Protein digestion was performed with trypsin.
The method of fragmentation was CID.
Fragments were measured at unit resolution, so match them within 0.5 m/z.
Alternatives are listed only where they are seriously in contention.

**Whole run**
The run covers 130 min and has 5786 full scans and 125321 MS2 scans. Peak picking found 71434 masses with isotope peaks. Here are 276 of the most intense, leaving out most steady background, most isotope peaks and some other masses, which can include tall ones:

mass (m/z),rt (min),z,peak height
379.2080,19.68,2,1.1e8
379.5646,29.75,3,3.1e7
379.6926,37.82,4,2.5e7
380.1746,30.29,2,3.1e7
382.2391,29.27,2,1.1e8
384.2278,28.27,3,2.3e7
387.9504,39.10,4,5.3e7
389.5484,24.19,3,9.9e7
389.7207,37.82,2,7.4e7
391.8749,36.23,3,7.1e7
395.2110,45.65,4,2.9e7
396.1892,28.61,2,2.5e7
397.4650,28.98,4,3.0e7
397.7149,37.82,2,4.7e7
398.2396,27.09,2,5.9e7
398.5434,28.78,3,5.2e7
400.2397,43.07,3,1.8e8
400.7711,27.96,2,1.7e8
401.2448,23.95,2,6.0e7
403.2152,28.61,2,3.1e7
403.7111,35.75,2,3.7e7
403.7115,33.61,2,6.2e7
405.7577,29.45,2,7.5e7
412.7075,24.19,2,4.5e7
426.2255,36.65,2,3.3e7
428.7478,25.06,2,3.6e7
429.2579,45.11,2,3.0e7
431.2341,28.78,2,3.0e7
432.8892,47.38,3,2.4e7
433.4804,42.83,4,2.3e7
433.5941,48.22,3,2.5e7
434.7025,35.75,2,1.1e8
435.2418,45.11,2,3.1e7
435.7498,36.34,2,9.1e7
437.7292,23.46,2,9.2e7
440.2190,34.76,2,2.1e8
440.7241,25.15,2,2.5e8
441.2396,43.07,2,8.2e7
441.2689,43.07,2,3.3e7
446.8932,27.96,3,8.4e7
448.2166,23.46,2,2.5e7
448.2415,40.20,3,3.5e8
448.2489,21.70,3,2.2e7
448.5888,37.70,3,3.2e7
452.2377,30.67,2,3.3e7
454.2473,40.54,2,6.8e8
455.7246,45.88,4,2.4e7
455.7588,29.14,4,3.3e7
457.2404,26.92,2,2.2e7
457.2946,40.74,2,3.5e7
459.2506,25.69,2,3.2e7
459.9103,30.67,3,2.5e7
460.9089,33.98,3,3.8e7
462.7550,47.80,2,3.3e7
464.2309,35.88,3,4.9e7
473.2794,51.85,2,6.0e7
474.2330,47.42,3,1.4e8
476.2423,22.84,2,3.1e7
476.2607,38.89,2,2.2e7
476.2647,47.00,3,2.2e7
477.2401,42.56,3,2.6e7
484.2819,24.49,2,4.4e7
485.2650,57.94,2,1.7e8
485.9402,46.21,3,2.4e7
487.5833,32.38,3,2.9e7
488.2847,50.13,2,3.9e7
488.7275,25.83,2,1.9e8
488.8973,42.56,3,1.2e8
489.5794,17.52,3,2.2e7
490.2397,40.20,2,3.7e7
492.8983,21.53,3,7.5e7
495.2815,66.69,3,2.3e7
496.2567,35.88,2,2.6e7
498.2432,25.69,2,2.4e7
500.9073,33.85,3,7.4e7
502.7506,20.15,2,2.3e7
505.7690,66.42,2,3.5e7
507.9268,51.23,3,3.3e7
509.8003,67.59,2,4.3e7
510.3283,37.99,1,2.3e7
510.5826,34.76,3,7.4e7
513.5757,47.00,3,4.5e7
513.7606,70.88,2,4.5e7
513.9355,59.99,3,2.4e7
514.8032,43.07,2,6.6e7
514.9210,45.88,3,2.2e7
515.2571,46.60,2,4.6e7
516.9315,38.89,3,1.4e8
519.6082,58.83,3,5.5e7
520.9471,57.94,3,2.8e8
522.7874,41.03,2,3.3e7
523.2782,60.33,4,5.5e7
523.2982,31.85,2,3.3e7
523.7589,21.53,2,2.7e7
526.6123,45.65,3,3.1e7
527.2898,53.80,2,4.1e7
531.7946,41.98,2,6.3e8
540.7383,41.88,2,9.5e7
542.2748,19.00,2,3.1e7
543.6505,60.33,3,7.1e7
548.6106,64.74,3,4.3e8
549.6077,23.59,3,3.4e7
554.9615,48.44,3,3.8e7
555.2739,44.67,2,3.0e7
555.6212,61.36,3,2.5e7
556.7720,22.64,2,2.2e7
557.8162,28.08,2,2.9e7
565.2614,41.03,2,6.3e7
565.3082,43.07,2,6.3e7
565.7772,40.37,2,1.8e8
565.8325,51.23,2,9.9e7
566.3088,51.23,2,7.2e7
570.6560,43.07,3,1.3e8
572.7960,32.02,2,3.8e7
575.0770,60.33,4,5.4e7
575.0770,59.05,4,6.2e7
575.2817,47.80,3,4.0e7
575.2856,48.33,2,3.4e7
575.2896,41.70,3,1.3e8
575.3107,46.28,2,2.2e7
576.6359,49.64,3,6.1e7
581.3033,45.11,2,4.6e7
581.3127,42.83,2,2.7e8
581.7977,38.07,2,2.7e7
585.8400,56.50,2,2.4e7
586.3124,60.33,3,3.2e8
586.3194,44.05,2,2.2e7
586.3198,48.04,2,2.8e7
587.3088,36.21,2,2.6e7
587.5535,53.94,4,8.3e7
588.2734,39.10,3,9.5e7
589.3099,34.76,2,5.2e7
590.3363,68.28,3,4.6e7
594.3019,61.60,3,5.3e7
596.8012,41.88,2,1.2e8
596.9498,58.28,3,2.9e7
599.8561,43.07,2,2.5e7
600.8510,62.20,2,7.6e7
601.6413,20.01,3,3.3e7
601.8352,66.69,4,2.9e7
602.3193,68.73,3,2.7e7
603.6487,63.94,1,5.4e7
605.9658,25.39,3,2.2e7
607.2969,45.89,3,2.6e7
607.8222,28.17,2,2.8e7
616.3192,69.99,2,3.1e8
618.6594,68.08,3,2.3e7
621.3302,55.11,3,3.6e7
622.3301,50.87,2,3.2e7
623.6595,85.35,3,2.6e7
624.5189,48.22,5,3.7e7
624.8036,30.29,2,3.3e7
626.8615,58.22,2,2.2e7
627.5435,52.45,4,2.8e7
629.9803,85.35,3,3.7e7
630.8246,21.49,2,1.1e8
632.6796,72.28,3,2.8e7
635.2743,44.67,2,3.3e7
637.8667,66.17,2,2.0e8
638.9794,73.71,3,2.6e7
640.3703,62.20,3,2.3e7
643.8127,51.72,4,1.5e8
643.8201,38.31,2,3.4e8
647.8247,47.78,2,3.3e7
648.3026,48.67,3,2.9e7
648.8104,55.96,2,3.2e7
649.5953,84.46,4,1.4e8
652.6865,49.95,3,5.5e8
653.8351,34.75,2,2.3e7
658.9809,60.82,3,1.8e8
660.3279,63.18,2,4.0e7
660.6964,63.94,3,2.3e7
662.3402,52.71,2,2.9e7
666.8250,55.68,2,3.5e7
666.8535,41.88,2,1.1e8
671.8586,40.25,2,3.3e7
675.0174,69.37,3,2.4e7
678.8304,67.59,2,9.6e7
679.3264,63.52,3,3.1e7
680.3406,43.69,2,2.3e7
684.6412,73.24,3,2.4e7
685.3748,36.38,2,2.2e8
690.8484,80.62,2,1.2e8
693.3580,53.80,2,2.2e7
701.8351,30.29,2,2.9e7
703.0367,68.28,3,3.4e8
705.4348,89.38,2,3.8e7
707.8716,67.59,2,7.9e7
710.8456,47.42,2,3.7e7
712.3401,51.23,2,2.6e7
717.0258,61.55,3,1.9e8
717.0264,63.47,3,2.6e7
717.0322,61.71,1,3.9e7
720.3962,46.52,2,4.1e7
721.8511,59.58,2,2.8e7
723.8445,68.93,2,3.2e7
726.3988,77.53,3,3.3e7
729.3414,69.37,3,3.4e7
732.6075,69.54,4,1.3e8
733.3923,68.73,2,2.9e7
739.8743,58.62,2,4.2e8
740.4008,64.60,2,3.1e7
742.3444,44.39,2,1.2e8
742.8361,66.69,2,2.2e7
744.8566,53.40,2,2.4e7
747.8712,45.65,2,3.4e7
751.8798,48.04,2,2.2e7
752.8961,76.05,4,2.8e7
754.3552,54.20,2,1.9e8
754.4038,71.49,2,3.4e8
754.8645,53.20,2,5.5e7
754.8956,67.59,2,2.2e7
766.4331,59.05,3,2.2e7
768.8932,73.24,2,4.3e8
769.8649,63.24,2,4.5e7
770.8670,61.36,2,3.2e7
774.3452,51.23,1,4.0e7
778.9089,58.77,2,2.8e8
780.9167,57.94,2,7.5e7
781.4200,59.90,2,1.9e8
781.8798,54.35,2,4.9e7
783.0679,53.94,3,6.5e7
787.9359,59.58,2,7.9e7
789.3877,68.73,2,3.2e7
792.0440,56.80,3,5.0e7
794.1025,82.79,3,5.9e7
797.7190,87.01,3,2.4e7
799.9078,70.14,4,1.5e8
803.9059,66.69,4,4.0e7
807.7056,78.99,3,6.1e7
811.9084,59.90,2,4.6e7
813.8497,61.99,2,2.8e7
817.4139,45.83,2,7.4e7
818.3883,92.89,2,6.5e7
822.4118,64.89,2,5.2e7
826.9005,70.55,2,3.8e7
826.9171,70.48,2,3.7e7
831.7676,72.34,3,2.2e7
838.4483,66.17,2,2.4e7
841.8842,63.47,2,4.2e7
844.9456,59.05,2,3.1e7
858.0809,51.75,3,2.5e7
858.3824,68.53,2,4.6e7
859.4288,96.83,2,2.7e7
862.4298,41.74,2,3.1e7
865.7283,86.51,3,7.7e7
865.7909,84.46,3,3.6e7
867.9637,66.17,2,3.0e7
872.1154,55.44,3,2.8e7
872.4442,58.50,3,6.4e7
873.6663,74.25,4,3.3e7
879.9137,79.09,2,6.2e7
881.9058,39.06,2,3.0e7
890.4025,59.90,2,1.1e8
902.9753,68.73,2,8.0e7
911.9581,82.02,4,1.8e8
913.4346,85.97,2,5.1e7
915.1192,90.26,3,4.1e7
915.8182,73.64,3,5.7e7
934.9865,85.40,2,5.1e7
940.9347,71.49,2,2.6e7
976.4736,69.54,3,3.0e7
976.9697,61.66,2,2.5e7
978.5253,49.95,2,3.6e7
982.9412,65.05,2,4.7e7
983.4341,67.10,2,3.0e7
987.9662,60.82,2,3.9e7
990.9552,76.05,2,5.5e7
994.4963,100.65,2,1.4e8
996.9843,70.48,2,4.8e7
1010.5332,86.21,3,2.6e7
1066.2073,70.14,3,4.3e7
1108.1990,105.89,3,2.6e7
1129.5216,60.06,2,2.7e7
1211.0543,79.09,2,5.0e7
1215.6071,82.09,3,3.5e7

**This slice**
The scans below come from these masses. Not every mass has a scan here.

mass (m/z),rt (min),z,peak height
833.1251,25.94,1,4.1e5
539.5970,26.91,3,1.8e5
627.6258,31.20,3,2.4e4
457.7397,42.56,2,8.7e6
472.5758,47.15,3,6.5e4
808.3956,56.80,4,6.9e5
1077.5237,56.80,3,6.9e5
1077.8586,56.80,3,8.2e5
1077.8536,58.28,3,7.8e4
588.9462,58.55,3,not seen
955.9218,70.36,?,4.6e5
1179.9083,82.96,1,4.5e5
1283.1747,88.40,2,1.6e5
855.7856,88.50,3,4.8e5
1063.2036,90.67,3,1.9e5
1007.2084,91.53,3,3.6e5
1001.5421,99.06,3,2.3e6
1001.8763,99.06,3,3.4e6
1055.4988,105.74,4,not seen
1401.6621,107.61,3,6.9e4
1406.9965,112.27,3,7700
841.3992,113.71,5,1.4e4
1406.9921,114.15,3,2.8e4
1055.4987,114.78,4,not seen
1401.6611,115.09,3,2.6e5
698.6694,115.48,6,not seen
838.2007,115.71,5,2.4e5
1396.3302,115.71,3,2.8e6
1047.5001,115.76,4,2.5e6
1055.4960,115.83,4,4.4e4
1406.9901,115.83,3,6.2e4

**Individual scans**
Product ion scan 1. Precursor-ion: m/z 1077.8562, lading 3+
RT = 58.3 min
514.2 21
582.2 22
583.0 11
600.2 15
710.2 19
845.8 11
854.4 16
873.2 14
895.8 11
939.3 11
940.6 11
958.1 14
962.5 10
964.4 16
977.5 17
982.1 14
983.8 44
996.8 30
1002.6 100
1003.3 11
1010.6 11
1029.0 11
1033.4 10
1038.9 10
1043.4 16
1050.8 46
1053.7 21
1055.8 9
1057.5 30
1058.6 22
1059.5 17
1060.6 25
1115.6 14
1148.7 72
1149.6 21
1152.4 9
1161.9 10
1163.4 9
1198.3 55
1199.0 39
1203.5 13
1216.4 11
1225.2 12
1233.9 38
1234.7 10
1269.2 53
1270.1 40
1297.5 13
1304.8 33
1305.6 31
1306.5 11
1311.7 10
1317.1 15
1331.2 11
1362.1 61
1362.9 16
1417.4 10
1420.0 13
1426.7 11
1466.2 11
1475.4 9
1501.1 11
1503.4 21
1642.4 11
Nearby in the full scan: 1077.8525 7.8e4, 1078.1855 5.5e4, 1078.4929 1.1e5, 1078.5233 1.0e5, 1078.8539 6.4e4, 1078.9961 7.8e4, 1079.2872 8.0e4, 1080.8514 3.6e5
What it could be:
1) LLGPQNAAAVFQAQNSDVQDSPQHNPEQAR selected as M+1 (prob. 35%)
2) LLGPQN[Deamidated]AAAVFQAQNSDVQDSPQHNPEQAR (prob. 25%)
3) LLGPQNAAAVFQ[Deamidated]AQNSDVQDSPQHNPEQAR (prob. 10%)
4) LLGPQNAAAVFQAQN[Deamidated]SDVQDSPQHNPEQAR (prob. 5%)
Marked peaks, assuming the first: 600.2 [y5] | 1163.4 [y10] | 1148.7 [y20++] | 1198.3 [y21++] | 1233.9 [y22++] | 1269.2 [y23++] | 1304.8 [y24++] | 1362.1 [y25++] | 962.5 [y8-NH3] | 582.2 [y10++ or y5-H2O] | 854.4 [y15++ or b17-H2O++]

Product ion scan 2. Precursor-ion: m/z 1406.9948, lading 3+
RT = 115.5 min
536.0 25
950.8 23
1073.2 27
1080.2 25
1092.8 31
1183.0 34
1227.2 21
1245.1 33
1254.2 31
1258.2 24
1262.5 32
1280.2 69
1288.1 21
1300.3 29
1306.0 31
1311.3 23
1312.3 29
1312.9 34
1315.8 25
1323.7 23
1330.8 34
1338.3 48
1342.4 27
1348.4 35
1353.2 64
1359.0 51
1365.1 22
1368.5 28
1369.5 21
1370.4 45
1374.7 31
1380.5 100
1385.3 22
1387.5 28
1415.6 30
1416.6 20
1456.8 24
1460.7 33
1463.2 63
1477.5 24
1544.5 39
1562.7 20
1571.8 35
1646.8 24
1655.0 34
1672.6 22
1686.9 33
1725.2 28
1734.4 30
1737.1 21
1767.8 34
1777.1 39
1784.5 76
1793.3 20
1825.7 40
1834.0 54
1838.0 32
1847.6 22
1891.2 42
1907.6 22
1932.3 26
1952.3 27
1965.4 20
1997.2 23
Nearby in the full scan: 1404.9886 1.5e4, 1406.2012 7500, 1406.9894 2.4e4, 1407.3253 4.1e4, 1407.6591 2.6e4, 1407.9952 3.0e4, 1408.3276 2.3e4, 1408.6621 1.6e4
What it could be:
1) M[Oxidation]LGQTPTKEELDAIIEEVDEDGSGTIDFEEFLVM[Oxidation]MVR (prob. 30%)
2) M[Oxidation]LGQTPTKEELDAIIEEVDEDGSGTIDFEEFLVMM[Oxidation]VR (prob. 25%)
The peaks do not settle the modification site.
Marked peaks, assuming the first: 1338.3 [b25++] | 1655.0 [b30++] | 1767.8 [b16-H2O] | 1544.5 [y27++ or y12]

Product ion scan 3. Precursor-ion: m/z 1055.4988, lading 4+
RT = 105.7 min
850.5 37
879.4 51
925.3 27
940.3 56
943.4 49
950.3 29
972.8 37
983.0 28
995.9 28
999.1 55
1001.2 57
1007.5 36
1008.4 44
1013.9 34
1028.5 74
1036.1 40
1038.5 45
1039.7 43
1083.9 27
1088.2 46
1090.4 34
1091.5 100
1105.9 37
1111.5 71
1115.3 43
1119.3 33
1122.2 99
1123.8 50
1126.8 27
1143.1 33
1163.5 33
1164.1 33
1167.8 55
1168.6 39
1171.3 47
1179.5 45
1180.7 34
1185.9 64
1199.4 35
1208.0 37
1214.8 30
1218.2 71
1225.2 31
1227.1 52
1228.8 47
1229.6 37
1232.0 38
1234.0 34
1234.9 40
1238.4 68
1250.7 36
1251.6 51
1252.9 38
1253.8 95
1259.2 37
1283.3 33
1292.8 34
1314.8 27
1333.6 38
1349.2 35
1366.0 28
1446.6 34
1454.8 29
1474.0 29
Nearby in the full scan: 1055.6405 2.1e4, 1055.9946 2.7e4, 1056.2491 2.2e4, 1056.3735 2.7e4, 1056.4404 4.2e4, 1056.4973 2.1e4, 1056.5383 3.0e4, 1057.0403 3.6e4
What it could be:
1) MLGQTPTKEELDAIIEEVDEDGSGTIDFEEFLVM[Oxidation]M[Oxidation]VR (prob. 80%)
2) M[Oxidation]LGQTPTKEELDAIIEEVDEDGSGTIDFEEFLVM[Oxidation]MVR (prob. 5%)
The peaks do not settle the modification site.
Marked peaks, assuming the first: 1185.9 [y9] | 1111.5 [y19++] | 1228.8 [b11] | 950.3 [b17++] | 1179.5 [b21++] | 1208.0 [b22++] | 1314.8 [y10-H2O]

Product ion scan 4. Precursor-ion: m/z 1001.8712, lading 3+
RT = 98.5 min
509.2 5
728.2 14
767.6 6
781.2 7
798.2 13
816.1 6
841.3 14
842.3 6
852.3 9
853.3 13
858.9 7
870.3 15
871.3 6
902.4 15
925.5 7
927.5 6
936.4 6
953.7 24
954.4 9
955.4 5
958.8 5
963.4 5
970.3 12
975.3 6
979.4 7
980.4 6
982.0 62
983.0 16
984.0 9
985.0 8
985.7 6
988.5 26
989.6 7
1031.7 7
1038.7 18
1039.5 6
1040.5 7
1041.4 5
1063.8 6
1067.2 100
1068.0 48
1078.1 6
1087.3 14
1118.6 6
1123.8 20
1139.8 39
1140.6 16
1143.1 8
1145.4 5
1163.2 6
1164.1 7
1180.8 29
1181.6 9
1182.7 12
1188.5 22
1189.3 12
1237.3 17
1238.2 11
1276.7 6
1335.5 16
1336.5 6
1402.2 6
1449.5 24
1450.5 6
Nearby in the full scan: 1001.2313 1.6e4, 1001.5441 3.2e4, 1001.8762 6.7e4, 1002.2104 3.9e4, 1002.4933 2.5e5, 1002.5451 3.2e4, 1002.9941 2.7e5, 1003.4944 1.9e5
What it could be:
1) SITDIINIGIGGSDLGPLMVTEALKPYSK selected as M+1 (prob. 75%)
2) SITDIIN[Deamidated]IGIGGSDLGPLMVTEALKPYSK (prob. 5%)
A deamidated peptide is hard to tell from a heavier isotope of the unmodified one.
Marked peaks, assuming the first: 767.6 [y14++] | 953.7 [y18++] | 982.0 [y19++] | 1038.7 [y20++] | 1067.2 [y21++] | 1123.8 [y22++] | 1180.8 [y23++] | 1237.3 [y24++] | 870.3 [b8] | 927.5 [b9] | 1040.5 [b10] | 1118.6 [y10-NH3] | 1449.5 [y28-H2O++] | 853.3 [b8-NH3] | 871.3 [b8 M+1] | 1041.4 [b10 M+1]

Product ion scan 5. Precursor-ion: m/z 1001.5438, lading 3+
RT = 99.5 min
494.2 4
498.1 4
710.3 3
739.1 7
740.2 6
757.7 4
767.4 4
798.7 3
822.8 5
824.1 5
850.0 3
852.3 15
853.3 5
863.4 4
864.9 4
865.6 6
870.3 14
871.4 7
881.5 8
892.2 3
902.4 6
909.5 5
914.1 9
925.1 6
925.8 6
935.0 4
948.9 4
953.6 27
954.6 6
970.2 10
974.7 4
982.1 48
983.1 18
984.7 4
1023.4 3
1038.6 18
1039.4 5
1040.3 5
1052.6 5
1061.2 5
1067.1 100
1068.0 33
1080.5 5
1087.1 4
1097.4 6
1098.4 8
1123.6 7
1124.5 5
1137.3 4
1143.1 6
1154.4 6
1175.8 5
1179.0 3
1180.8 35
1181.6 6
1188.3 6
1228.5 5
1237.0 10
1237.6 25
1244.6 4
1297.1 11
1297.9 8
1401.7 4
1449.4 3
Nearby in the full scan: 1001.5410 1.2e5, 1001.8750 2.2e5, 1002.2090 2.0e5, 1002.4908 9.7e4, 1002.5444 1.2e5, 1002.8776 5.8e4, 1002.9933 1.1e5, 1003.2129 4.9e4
What it could be:
1) SITDIINIGIGGSDLGPLMVTEALKPYSK (prob. 99%)
Marked peaks: 494.2 [y4] | 767.4 [y14++] | 824.1 [y15++] | 881.5 [y16++] | 925.1 [y17++] | 953.6 [y18++] | 982.1 [y19++] | 1038.6 [y20++] | 1067.1 [y21++] | 1123.6 [y22++] | 1180.8 [y23++] | 1237.6 [y24++] | 870.3 [b8] | 909.5 [b9-H2O] | 871.4 [b8 M+1]

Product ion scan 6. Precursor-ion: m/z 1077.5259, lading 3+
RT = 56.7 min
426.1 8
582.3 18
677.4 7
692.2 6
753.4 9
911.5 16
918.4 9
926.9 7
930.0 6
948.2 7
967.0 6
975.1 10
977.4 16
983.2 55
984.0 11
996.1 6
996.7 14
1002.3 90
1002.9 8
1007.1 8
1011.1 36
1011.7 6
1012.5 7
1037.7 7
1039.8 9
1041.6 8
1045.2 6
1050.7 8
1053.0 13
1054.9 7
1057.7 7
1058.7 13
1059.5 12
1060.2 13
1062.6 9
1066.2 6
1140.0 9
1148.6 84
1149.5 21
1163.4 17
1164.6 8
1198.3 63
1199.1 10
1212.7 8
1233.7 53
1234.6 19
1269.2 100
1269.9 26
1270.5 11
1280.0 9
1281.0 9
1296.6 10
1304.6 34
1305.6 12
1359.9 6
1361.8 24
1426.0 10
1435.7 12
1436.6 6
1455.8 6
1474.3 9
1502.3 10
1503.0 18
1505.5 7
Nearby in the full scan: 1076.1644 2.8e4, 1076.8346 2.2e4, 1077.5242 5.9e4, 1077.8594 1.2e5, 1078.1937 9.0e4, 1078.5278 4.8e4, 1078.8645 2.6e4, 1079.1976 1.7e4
What it could be:
1) LLGPQNAAAVFQAQNSDVQDSPQHNPEQAR (prob. 99%)
Marked peaks: 426.1 [y7++] | 1163.4 [y10] | 1505.5 [y13] | 911.5 [y16++] | 1011.1 [y18++] | 1148.6 [y20++] | 1198.3 [y21++] | 1233.7 [y22++] | 1269.2 [y23++] | 1304.6 [y24++] | 1361.8 [y25++] | 1426.0 [y26++] | 1474.3 [y27++] | 983.2 [y27+++] | 1503.0 [y28++] | 1002.3 [y28+++] | 1066.2 [y19-H2O++] | 677.4 [b7-NH3] | 918.4 [b10-NH3] | 582.3 [y5-H2O or y10++] | 753.4 [y13++ or b15-H2O++] | 977.4 [b19++ or y27-H2O+++] | 1164.6 [y10 M+1]

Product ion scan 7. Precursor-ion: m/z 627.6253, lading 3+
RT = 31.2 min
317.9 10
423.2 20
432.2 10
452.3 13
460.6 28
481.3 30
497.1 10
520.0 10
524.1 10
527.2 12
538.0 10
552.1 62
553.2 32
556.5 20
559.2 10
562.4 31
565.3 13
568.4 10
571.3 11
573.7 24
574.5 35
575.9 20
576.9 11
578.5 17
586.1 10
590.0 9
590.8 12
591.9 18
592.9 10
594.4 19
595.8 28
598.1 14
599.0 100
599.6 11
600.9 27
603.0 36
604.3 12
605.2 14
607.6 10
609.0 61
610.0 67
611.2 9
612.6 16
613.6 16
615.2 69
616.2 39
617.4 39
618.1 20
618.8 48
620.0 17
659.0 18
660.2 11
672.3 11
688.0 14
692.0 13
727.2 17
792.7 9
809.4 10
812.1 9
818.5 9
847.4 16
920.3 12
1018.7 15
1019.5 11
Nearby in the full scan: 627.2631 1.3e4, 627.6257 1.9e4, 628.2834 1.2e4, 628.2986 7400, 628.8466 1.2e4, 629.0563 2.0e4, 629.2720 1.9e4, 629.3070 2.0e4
What it could be: not identified

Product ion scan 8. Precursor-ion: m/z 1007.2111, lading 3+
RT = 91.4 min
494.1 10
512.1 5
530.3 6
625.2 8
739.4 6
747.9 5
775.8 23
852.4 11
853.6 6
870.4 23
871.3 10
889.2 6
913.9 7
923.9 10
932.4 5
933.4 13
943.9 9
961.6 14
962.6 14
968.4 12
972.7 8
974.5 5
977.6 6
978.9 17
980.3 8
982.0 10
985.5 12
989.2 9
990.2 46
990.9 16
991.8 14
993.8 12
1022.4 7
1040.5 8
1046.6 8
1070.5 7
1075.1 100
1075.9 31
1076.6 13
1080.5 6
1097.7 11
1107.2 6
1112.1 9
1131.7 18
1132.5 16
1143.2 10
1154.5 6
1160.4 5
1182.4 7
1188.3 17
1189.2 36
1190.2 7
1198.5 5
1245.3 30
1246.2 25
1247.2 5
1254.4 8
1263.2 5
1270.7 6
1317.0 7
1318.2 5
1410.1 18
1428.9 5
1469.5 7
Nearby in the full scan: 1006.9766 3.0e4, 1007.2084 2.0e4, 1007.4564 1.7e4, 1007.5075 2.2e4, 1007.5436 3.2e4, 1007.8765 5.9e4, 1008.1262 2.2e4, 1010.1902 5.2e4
What it could be:
1) SITDIINIGIGGSDLGPLM[Oxidation]VTEALKPYSK selected as M+1 (prob. 90%)
Marked peaks: 494.1 [y4] | 775.8 [y14++] | 961.6 [y18++] | 990.2 [y19++] | 1046.6 [y20++] | 1075.1 [y21++] | 1131.7 [y22++] | 1245.3 [y24++] | 1410.1 [y27++] | 530.3 [b5] | 870.4 [b8] | 1040.5 [b10] | 1097.7 [b11] | 1154.5 [b12] | 1107.2 [b22++] | 1263.2 [b25++] | 625.2 [b6-H2O] | 739.4 [b7-H2O] | 852.4 [b8-H2O] | 1254.4 [b25-H2O++] | 933.4 [y17++ or b19-H2O++] | 871.3 [b8 M+1]

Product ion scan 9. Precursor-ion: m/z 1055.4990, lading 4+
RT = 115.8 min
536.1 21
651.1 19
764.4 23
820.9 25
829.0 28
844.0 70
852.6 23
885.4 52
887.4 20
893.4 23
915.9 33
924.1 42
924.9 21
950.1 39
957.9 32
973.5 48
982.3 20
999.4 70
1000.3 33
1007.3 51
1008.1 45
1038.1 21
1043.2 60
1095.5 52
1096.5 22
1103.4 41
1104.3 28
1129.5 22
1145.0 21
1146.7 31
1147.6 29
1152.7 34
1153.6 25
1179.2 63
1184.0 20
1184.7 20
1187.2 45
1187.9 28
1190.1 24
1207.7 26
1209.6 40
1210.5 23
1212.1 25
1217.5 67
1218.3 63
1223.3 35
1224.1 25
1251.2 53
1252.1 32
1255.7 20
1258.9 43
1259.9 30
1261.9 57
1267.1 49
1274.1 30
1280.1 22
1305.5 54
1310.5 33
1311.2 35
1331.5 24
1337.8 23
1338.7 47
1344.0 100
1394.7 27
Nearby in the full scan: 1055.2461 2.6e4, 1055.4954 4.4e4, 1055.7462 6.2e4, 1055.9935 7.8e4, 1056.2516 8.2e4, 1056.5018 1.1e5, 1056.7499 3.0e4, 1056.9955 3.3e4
What it could be:
1) M[Oxidation]LGQTPTKEELDAIIEEVDEDGSGTIDFEEFLVM[Oxidation]MVR (prob. 45%)
2) M[Oxidation]LGQTPTKEELDAIIEEVDEDGSGTIDFEEFLVMM[Oxidation]VR (prob. 40%)
The peaks do not settle the modification site.
Marked peaks, assuming the first: 651.1 [y5] | 764.4 [y6] | 1103.4 [y19++] | 1217.5 [y21++] | 829.0 [b15++] | 957.9 [b17++] | 1007.3 [b18++] | 1129.5 [b20++] | 1187.2 [b21++] | 1394.7 [b26++] | 893.4 [y7-H2O or b16++] | 1258.9 [y33+++ or b23++]

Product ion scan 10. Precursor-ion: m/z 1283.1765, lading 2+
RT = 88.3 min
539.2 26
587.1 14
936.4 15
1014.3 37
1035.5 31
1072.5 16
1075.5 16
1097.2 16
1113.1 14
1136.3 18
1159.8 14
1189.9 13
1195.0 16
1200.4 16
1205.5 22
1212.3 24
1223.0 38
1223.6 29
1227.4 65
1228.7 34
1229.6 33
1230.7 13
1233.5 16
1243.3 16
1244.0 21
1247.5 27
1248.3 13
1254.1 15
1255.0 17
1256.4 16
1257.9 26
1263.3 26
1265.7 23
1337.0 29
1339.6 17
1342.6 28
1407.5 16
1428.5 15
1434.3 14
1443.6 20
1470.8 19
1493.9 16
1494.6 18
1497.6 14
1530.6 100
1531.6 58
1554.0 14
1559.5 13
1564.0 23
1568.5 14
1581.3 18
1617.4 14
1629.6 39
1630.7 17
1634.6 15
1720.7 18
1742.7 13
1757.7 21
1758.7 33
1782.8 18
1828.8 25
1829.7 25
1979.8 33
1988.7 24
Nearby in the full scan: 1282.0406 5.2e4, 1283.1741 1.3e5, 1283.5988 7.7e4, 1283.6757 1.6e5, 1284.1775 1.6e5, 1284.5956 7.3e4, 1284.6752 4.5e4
What it could be:
1) APSVALPTAQVSTDSGYFSVLLDVK (prob. 90%)
Marked peaks: 1227.4 [y11] | 1342.6 [y12] | 1443.6 [y13] | 1530.6 [y14] | 1629.6 [y15] | 1757.7 [y16] | 1828.8 [y17] | 1014.3 [y19++] | 1247.5 [y24++] | 539.2 [b6] | 936.4 [b10] | 1035.5 [b11] | 1223.6 [b13] | 1205.5 [b13-H2O] | 1531.6 [y14 M+1] | 1630.7 [y15 M+1] | 1829.7 [y17 M+1]

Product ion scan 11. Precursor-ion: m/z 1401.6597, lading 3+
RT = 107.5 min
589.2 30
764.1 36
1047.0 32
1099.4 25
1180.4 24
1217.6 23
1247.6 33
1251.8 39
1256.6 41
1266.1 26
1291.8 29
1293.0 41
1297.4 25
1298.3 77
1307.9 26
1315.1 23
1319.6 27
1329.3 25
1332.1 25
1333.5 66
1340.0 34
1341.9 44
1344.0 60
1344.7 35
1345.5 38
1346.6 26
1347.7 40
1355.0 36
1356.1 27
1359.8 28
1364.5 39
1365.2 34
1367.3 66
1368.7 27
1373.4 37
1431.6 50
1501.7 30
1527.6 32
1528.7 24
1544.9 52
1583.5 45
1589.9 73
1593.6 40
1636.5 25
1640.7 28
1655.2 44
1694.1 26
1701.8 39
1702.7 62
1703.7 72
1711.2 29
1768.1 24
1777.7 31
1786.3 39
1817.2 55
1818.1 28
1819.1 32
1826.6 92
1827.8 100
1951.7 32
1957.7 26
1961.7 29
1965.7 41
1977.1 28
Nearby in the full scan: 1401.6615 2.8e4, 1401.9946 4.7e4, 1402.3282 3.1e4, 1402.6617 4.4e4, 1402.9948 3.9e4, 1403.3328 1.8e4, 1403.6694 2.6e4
What it could be:
1) MLGQTPTKEELDAIIEEVDEDGSGTIDFEEFLVMM[Oxidation]VR (prob. 50%)
2) MLGQTPTKEELDAIIEEVDEDGSGTIDFEEFLVM[Oxidation]MVR (prob. 40%)
The peaks do not settle the modification site.
Marked peaks, assuming the first: 1431.6 [y11] | 1702.7 [y14] | 1961.7 [y17] | 1217.6 [y21++] | 1951.7 [y34++] | 1640.7 [b15] | 1826.6 [b33++] | 1965.7 [b35++] | 1711.2 [b31-H2O++] | 1768.1 [b32-H2O++] | 1544.9 [y12 or y27++] | 1703.7 [y14 M+1]

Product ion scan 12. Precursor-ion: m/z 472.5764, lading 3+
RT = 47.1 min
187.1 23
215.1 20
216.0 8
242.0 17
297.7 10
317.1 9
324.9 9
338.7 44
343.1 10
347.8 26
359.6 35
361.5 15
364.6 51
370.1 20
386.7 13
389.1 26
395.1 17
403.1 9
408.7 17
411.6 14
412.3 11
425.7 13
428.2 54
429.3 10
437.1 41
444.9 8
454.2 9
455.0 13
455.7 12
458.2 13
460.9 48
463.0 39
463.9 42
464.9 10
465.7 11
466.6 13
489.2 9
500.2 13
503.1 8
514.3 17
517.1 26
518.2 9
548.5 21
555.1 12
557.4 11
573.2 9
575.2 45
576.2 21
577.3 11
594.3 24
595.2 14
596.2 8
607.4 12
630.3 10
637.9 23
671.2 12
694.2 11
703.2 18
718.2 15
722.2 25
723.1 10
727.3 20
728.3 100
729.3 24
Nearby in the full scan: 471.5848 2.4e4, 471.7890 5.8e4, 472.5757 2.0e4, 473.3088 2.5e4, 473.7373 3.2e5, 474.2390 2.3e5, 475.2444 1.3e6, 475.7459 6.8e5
What it could be:
1) HLSLGSVQMCGVGK (prob. 35%)
Marked peaks: 463.0 [y5] | 594.3 [y6] | 722.2 [y7] | 361.5 [y7++] | 347.8 [b7++] | 557.4 [b11++] | 338.7 [b7-H2O++] | 723.1 [y7 M+1]

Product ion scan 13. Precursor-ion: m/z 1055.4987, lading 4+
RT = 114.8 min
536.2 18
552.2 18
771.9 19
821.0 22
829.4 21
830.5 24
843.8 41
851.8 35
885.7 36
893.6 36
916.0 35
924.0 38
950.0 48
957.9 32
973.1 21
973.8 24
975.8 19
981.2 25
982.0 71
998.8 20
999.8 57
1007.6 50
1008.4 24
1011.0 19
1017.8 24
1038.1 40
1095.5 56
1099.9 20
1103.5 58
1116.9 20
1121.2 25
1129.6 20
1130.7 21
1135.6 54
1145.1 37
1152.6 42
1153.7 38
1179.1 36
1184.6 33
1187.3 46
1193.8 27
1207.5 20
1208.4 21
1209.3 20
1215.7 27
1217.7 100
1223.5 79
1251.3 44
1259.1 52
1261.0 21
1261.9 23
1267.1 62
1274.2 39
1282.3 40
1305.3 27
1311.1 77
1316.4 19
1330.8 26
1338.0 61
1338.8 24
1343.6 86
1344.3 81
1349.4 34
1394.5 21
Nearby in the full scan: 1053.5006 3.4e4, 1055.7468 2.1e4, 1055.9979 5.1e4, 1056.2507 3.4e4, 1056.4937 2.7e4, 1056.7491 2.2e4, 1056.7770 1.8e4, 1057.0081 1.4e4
What it could be:
1) M[Oxidation]LGQTPTKEELDAIIEEVDEDGSGTIDFEEFLVM[Oxidation]MVR (prob. 45%)
2) M[Oxidation]LGQTPTKEELDAIIEEVDEDGSGTIDFEEFLVMM[Oxidation]VR (prob. 40%)
The peaks do not settle the modification site.
Marked peaks, assuming the first: 552.2 [y4] | 1316.4 [y10] | 1103.5 [y19++] | 1217.7 [y21++] | 1282.3 [y22++] | 1007.6 [b18++] | 1129.6 [b20++] | 1187.3 [b21++] | 1215.7 [b22++] | 1259.1 [b23++] | 1394.5 [b26++] | 893.6 [b16++ or y7-H2O]

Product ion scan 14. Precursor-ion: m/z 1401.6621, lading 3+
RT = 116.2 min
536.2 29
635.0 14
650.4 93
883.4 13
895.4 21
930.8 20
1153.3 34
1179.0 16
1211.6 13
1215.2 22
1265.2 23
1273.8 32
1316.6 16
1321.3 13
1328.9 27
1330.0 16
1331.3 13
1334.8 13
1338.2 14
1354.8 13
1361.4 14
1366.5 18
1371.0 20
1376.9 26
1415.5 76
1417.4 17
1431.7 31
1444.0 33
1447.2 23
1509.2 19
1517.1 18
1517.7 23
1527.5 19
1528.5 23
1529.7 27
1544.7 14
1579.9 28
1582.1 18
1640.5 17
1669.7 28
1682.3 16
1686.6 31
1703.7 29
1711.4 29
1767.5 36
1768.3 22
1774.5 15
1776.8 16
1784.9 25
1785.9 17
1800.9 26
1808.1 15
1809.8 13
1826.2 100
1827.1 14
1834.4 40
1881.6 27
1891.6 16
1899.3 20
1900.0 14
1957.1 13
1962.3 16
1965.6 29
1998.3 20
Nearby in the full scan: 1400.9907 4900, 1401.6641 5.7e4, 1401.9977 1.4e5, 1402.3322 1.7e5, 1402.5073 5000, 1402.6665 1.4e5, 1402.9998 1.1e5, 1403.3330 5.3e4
What it could be:
1) M[Oxidation]LGQTPTKEELDAIIEEVDEDGSGTIDFEEFLVMMVR (prob. 60%)
2) MLGQTPTKEELDAIIEEVDEDGSGTIDFEEFLVM[Oxidation]MVR (prob. 15%)
3) MLGQTPTKEELDAIIEEVDEDGSGTIDFEEFLVMM[Oxidation]VR (prob. 10%)
The peaks do not settle the modification site.
Marked peaks, assuming the first: 536.2 [y4] | 635.0 [y5] | 895.4 [y7] | 1153.3 [y9] | 1415.5 [y11] | 1528.5 [y12] | 1686.6 [y14] | 1273.8 [y22++] | 1338.2 [b25++] | 1784.9 [b32++] | 1834.4 [b33++] | 1900.0 [b34++] | 1965.6 [b35++] | 1669.7 [y14-NH3] | 1328.9 [b25-H2O++]

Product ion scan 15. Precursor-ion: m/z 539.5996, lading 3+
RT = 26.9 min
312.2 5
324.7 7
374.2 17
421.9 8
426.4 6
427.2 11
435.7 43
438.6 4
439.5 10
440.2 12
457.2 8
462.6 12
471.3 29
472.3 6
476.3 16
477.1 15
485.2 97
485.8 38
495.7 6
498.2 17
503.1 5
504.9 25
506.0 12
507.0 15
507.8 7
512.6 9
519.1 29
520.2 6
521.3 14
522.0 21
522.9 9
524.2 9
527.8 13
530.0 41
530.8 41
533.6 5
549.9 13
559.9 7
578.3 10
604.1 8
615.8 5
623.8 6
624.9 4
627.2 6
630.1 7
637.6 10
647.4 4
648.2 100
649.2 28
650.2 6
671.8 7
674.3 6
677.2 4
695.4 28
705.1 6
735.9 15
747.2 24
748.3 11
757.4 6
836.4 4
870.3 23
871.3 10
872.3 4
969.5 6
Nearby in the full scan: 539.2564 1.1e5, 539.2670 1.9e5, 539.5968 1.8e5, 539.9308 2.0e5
What it could be:
1) VRELENEVEN[Deamidated]EQK (prob. 60%)
2) VRELENEVENEQ[Deamidated]K (prob. 35%)
The peaks do not settle the modification site.
Marked peaks, assuming the first: 519.1 [y4] | 648.2 [y5] | 747.2 [y6] | 374.2 [y6++] | 438.6 [y7++] | 495.7 [y8++] | 498.2 [b4] | 627.2 [b5] | 870.3 [b7] | 435.7 [b7++] | 969.5 [b8] | 485.2 [b8++] | 549.9 [b9++] | 671.8 [b11++] | 735.9 [b12++] | 476.3 [b8-H2O++] | 520.2 [y4 M+1] | 649.2 [y5 M+1] | 748.3 [y6 M+1] | 871.3 [b7 M+1]

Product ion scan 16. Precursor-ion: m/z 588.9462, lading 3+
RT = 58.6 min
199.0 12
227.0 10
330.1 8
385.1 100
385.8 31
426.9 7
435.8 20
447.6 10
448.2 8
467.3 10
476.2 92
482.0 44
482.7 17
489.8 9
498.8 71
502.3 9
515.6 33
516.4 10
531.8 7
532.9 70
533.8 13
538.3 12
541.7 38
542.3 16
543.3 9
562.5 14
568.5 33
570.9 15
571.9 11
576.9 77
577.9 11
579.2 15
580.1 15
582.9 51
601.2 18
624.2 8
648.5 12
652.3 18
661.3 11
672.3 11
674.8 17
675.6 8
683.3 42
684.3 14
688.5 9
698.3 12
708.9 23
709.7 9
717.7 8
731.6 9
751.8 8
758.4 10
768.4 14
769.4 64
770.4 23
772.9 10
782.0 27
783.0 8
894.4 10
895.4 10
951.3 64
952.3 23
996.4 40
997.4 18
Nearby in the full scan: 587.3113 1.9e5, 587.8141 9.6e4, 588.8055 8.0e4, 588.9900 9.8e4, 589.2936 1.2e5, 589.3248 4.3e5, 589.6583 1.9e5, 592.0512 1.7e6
What it could be:
1) ILDQMPATPSSPMYVD (prob. 90%)
Marked peaks: 624.2 [y5] | 996.4 [y9] | 227.0 [b2] | 601.2 [b5] | 698.3 [b6] | 769.4 [b7] | 435.8 [b8++] | 426.9 [b8-H2O++] | 562.5 [b11-H2O++] | 582.9 [p-H2O+++] | 770.4 [b7 M+1] | 997.4 [y9 M+1]

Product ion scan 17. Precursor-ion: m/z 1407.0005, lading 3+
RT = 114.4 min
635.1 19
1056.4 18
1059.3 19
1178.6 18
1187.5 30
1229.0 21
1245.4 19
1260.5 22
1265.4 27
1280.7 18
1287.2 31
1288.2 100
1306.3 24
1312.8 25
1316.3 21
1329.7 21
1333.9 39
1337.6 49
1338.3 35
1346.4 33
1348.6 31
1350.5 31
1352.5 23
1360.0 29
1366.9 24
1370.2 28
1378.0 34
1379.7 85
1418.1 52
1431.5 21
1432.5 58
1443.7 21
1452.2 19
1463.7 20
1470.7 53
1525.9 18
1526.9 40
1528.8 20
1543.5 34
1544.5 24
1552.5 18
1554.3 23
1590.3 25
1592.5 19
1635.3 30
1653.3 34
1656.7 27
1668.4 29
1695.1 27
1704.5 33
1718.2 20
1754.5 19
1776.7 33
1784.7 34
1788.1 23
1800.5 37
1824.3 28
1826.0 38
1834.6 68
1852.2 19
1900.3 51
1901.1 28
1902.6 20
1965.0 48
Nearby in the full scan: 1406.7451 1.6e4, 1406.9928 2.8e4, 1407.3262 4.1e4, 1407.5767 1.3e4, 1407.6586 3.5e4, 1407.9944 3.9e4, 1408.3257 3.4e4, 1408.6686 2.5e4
What it could be:
1) M[Oxidation]LGQTPTKEELDAIIEEVDEDGSGTIDFEEFLVMM[Oxidation]VR (prob. 55%)
2) M[Oxidation]LGQTPTKEELDAIIEEVDEDGSGTIDFEEFLVM[Oxidation]MVR (prob. 35%)
The peaks do not settle the modification site.
Marked peaks, assuming the first: 1431.5 [y11] | 1656.7 [b15] | 1187.5 [b21++] | 1338.3 [b25++] | 1452.2 [b27++] | 1525.9 [b28++] | 1590.3 [b29++] | 1784.7 [b32++] | 1834.6 [b33++] | 1900.3 [b34++]

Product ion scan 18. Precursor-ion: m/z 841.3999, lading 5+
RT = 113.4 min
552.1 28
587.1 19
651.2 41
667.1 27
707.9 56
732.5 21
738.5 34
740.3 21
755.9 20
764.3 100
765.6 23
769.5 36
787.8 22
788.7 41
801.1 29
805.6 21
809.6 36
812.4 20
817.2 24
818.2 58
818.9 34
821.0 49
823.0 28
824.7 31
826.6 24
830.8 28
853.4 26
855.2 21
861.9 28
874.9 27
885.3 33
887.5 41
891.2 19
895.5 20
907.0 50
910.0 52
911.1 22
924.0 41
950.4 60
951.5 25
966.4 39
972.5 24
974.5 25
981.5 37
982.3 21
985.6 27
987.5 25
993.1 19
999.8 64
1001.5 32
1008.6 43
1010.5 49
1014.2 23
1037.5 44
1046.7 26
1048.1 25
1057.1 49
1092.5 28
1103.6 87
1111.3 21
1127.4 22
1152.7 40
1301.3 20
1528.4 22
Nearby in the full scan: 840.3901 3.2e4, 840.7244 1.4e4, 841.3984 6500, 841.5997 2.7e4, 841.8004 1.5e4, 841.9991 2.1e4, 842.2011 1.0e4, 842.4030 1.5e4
What it could be:
1) MLGQTPTKEELDAIIEEVDEDGSGTIDFEEFLVMM[Oxidation]VR (prob. 45%)
2) MLGQTPTKEELDAIIEEVDEDGSGTIDFEEFLVM[Oxidation]MVR (prob. 45%)
The peaks do not settle the modification site.
Marked peaks, assuming the first: 552.1 [y4] | 651.2 [y5] | 764.3 [y6] | 895.5 [y15++] | 924.0 [y16++] | 981.5 [y17++] | 1103.6 [y19++] | 707.9 [b13++] | 821.0 [b15++] | 999.8 [b18++] | 1057.1 [b19++] | 1048.1 [b19-H2O++]

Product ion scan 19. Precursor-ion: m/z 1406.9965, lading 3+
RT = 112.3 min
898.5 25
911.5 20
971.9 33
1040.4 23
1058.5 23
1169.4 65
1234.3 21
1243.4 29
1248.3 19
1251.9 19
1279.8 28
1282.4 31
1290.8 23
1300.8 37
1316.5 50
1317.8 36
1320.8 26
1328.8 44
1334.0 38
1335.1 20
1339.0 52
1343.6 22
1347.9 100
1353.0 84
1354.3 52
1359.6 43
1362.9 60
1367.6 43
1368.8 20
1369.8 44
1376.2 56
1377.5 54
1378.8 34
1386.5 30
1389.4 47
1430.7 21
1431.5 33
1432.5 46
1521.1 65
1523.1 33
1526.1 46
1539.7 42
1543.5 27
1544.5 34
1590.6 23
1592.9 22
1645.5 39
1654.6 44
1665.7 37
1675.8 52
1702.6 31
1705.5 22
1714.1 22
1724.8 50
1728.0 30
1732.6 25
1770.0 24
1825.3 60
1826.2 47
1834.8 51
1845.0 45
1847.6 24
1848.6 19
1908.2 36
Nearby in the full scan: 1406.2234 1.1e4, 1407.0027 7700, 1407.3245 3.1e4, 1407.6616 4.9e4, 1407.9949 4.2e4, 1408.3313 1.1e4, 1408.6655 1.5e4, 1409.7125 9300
What it could be:
1) M[Oxidation]LGQTPTKEELDAIIEEVDEDGSGTIDFEEFLVM[Oxidation]MVR (prob. 50%)
2) M[Oxidation]LGQTPTKEELDAIIEEVDEDGSGTIDFEEFLVMM[Oxidation]VR (prob. 40%)
The peaks do not settle the modification site.
Marked peaks, assuming the first: 911.5 [y7] | 1040.4 [y8] | 1169.4 [y9] | 1316.5 [y10] | 1431.5 [y11] | 1645.5 [y13] | 1702.6 [y14] | 1282.4 [y22++] | 1339.0 [y23++] | 1359.6 [b12] | 1543.5 [b14] | 1526.1 [b28++] | 1590.6 [b29++] | 1654.6 [b30++] | 1728.0 [b31++] | 1834.8 [b33++] | 1908.2 [b34++] | 1430.7 [y25++ or b13] | 1544.5 [y12 or y27++]

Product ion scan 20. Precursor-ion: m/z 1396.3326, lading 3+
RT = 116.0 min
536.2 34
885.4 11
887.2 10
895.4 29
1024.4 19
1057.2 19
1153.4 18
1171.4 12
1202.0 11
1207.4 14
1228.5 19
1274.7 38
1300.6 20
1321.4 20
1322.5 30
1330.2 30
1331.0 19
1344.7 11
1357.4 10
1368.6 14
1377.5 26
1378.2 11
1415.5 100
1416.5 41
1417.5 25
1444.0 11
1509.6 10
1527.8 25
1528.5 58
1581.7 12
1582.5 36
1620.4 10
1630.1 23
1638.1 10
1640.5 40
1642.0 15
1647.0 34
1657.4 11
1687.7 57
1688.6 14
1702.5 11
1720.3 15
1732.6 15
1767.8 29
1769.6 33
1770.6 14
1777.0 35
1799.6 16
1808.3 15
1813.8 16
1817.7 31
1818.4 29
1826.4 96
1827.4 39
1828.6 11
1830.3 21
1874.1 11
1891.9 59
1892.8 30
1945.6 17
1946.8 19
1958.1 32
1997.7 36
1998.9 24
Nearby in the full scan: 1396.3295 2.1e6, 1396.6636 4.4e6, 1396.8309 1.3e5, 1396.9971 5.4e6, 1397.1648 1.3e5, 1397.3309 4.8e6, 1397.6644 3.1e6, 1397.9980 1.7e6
What it could be:
1) MLGQTPTKEELDAIIEEVDEDGSGTIDFEEFLVMMVR (prob. 99%)
Marked peaks: 536.2 [y4] | 895.4 [y7] | 1024.4 [y8] | 1153.4 [y9] | 1300.6 [y10] | 1415.5 [y11] | 1528.5 [y12] | 1945.6 [y17] | 1228.5 [b11] | 1640.5 [b15] | 1769.6 [b16] | 885.4 [b16++] | 1057.2 [b19++] | 1207.4 [b22++] | 1330.2 [b25++] | 1444.0 [b27++] | 1582.5 [b29++] | 1647.0 [b30++] | 1720.3 [b31++] | 1777.0 [b32++] | 1826.4 [b33++] | 1891.9 [b34++] | 1813.8 [y16-NH3] | 1509.6 [b14-H2O] | 1377.5 [b26-H2O++] | 1767.8 [b32-H2O++] | 1527.8 [b14 or y27-H2O++] | 1638.1 [b30-NH3++ or b30-H2O++] | 1997.7 [b18 or b36-H2O++] | 1416.5 [y11 M+1] | 1770.6 [b16 M+1]

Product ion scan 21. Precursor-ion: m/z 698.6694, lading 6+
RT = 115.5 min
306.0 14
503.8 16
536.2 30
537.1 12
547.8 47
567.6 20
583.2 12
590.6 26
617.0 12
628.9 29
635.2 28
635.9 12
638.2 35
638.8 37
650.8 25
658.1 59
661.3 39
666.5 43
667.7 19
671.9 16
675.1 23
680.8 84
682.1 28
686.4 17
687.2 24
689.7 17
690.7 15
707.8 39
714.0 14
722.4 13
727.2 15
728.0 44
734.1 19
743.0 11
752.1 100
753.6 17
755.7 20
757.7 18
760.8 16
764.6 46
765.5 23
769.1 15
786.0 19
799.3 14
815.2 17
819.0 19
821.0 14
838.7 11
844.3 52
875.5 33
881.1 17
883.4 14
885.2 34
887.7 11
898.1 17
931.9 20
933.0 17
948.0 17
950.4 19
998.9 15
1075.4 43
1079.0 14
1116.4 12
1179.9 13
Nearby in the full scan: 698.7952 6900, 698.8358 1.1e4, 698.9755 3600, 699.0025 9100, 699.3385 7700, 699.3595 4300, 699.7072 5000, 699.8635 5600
What it could be:
1) MLGQTPTKEELDAIIEEVDEDGSGTIDFEEFLVMMVR (prob. 90%)
Marked peaks: 536.2 [y4] | 635.2 [y5] | 650.8 [y10++] | 887.7 [y15++] | 707.8 [b13++] | 764.6 [b14++] | 821.0 [b15++] | 537.1 [y4 M+1]

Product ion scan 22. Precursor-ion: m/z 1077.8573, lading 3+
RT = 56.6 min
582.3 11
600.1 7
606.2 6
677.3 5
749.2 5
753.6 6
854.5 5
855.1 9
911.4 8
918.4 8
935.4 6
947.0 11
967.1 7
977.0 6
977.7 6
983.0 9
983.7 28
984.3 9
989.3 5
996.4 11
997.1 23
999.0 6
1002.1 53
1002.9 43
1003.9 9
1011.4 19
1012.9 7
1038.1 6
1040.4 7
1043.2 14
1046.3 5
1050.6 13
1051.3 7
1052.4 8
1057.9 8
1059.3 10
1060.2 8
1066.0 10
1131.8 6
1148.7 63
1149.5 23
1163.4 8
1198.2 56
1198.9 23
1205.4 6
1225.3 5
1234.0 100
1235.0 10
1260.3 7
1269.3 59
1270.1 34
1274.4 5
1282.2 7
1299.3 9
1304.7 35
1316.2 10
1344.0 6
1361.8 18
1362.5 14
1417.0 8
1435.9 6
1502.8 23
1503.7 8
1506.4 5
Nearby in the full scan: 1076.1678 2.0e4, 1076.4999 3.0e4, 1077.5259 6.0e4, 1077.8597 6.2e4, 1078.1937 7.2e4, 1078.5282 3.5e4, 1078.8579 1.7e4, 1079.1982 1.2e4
What it could be:
1) LLGPQNAAAVFQAQNSDVQDSPQHNPEQAR selected as M+1 (prob. 90%)
Marked peaks: 600.1 [y5] | 1163.4 [y10] | 911.4 [y16++] | 1011.4 [y18++] | 1148.7 [y20++] | 1198.2 [y21++] | 1234.0 [y22++] | 1269.3 [y23++] | 1304.7 [y24++] | 1361.8 [y25++] | 1502.8 [y28++] | 935.4 [b10] | 977.0 [b19++] | 1316.2 [b25++] | 1066.0 [y19-H2O++] | 677.3 [b7-NH3] | 918.4 [b10-NH3] | 582.3 [y5-H2O or y10++] | 1002.1 [y28+++ or y18-H2O++]

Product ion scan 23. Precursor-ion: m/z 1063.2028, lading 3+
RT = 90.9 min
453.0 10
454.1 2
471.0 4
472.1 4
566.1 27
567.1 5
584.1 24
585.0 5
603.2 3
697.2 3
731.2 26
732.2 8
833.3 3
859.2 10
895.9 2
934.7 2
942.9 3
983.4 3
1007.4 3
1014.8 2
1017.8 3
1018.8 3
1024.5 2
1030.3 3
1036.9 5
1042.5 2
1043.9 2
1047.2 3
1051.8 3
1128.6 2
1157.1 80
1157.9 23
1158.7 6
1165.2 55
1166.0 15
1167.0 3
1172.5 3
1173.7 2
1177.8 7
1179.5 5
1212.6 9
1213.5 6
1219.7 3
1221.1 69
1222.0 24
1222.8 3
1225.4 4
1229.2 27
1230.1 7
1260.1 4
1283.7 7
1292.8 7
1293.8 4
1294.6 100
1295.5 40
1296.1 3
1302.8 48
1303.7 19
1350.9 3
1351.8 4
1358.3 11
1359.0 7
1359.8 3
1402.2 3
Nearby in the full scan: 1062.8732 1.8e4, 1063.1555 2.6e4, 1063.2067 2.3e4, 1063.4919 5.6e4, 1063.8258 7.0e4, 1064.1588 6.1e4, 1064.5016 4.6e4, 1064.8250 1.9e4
What it could be:
1) LAASEAATAISHQAIQILGGMGYVTEMPAER selected as M+1 (prob. 35%)
Marked peaks: 603.2 [y5] | 833.3 [y7] | 1177.8 [b24++] | 1292.8 [b26++] | 1294.6 [a14] | 1358.3 [y26++ or b27++]

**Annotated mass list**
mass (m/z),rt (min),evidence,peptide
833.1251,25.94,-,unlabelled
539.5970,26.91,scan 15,VRELENEVEN[Deamidated]EQK (site uncertain)
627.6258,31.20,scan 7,unlabelled
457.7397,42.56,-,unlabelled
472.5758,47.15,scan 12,HLSLGSVQMCGVGK (only a guess)
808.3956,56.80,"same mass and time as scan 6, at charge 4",LLGPQNAAAVFQAQNSDVQDSPQHNPEQAR
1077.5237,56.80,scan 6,LLGPQNAAAVFQAQNSDVQDSPQHNPEQAR
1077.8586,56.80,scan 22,LLGPQNAAAVFQAQNSDVQDSPQHNPEQAR selected as M+1
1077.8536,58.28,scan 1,LLGPQNAAAVFQAQNSDVQDSPQHNPEQAR selected as M+1 (only a guess)
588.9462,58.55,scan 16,ILDQMPATPSSPMYVD
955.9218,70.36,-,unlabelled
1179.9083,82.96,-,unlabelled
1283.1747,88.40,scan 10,APSVALPTAQVSTDSGYFSVLLDVK
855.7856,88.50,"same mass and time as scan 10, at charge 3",APSVALPTAQVSTDSGYFSVLLDVK
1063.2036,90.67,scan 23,LAASEAATAISHQAIQILGGMGYVTEMPAER selected as M+1 (only a guess)
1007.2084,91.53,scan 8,SITDIINIGIGGSDLGPLM[Oxidation]VTEALKPYSK selected as M+1
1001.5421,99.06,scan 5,SITDIINIGIGGSDLGPLMVTEALKPYSK
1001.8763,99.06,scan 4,SITDIINIGIGGSDLGPLMVTEALKPYSK selected as M+1 (uncertain)
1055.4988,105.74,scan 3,MLGQTPTKEELDAIIEEVDEDGSGTIDFEEFLVM[Oxidation]M[Oxidation]VR (site uncertain)
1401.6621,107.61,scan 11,MLGQTPTKEELDAIIEEVDEDGSGTIDFEEFLVMM[Oxidation]VR (site uncertain)
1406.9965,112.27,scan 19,M[Oxidation]LGQTPTKEELDAIIEEVDEDGSGTIDFEEFLVM[Oxidation]MVR (site uncertain)
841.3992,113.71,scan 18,MLGQTPTKEELDAIIEEVDEDGSGTIDFEEFLVMM[Oxidation]VR (site uncertain)
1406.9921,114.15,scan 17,M[Oxidation]LGQTPTKEELDAIIEEVDEDGSGTIDFEEFLVMM[Oxidation]VR (site uncertain)
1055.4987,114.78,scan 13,M[Oxidation]LGQTPTKEELDAIIEEVDEDGSGTIDFEEFLVM[Oxidation]MVR (site uncertain)
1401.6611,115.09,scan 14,M[Oxidation]LGQTPTKEELDAIIEEVDEDGSGTIDFEEFLVMMVR (site uncertain)
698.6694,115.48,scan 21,MLGQTPTKEELDAIIEEVDEDGSGTIDFEEFLVMMVR
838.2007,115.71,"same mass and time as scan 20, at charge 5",MLGQTPTKEELDAIIEEVDEDGSGTIDFEEFLVMMVR
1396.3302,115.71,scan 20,MLGQTPTKEELDAIIEEVDEDGSGTIDFEEFLVMMVR
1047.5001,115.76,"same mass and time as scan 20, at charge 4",MLGQTPTKEELDAIIEEVDEDGSGTIDFEEFLVMMVR
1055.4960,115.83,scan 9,M[Oxidation]LGQTPTKEELDAIIEEVDEDGSGTIDFEEFLVM[Oxidation]MVR (site uncertain)
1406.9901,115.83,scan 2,M[Oxidation]LGQTPTKEELDAIIEEVDEDGSGTIDFEEFLVM[Oxidation]MVR (only a guess)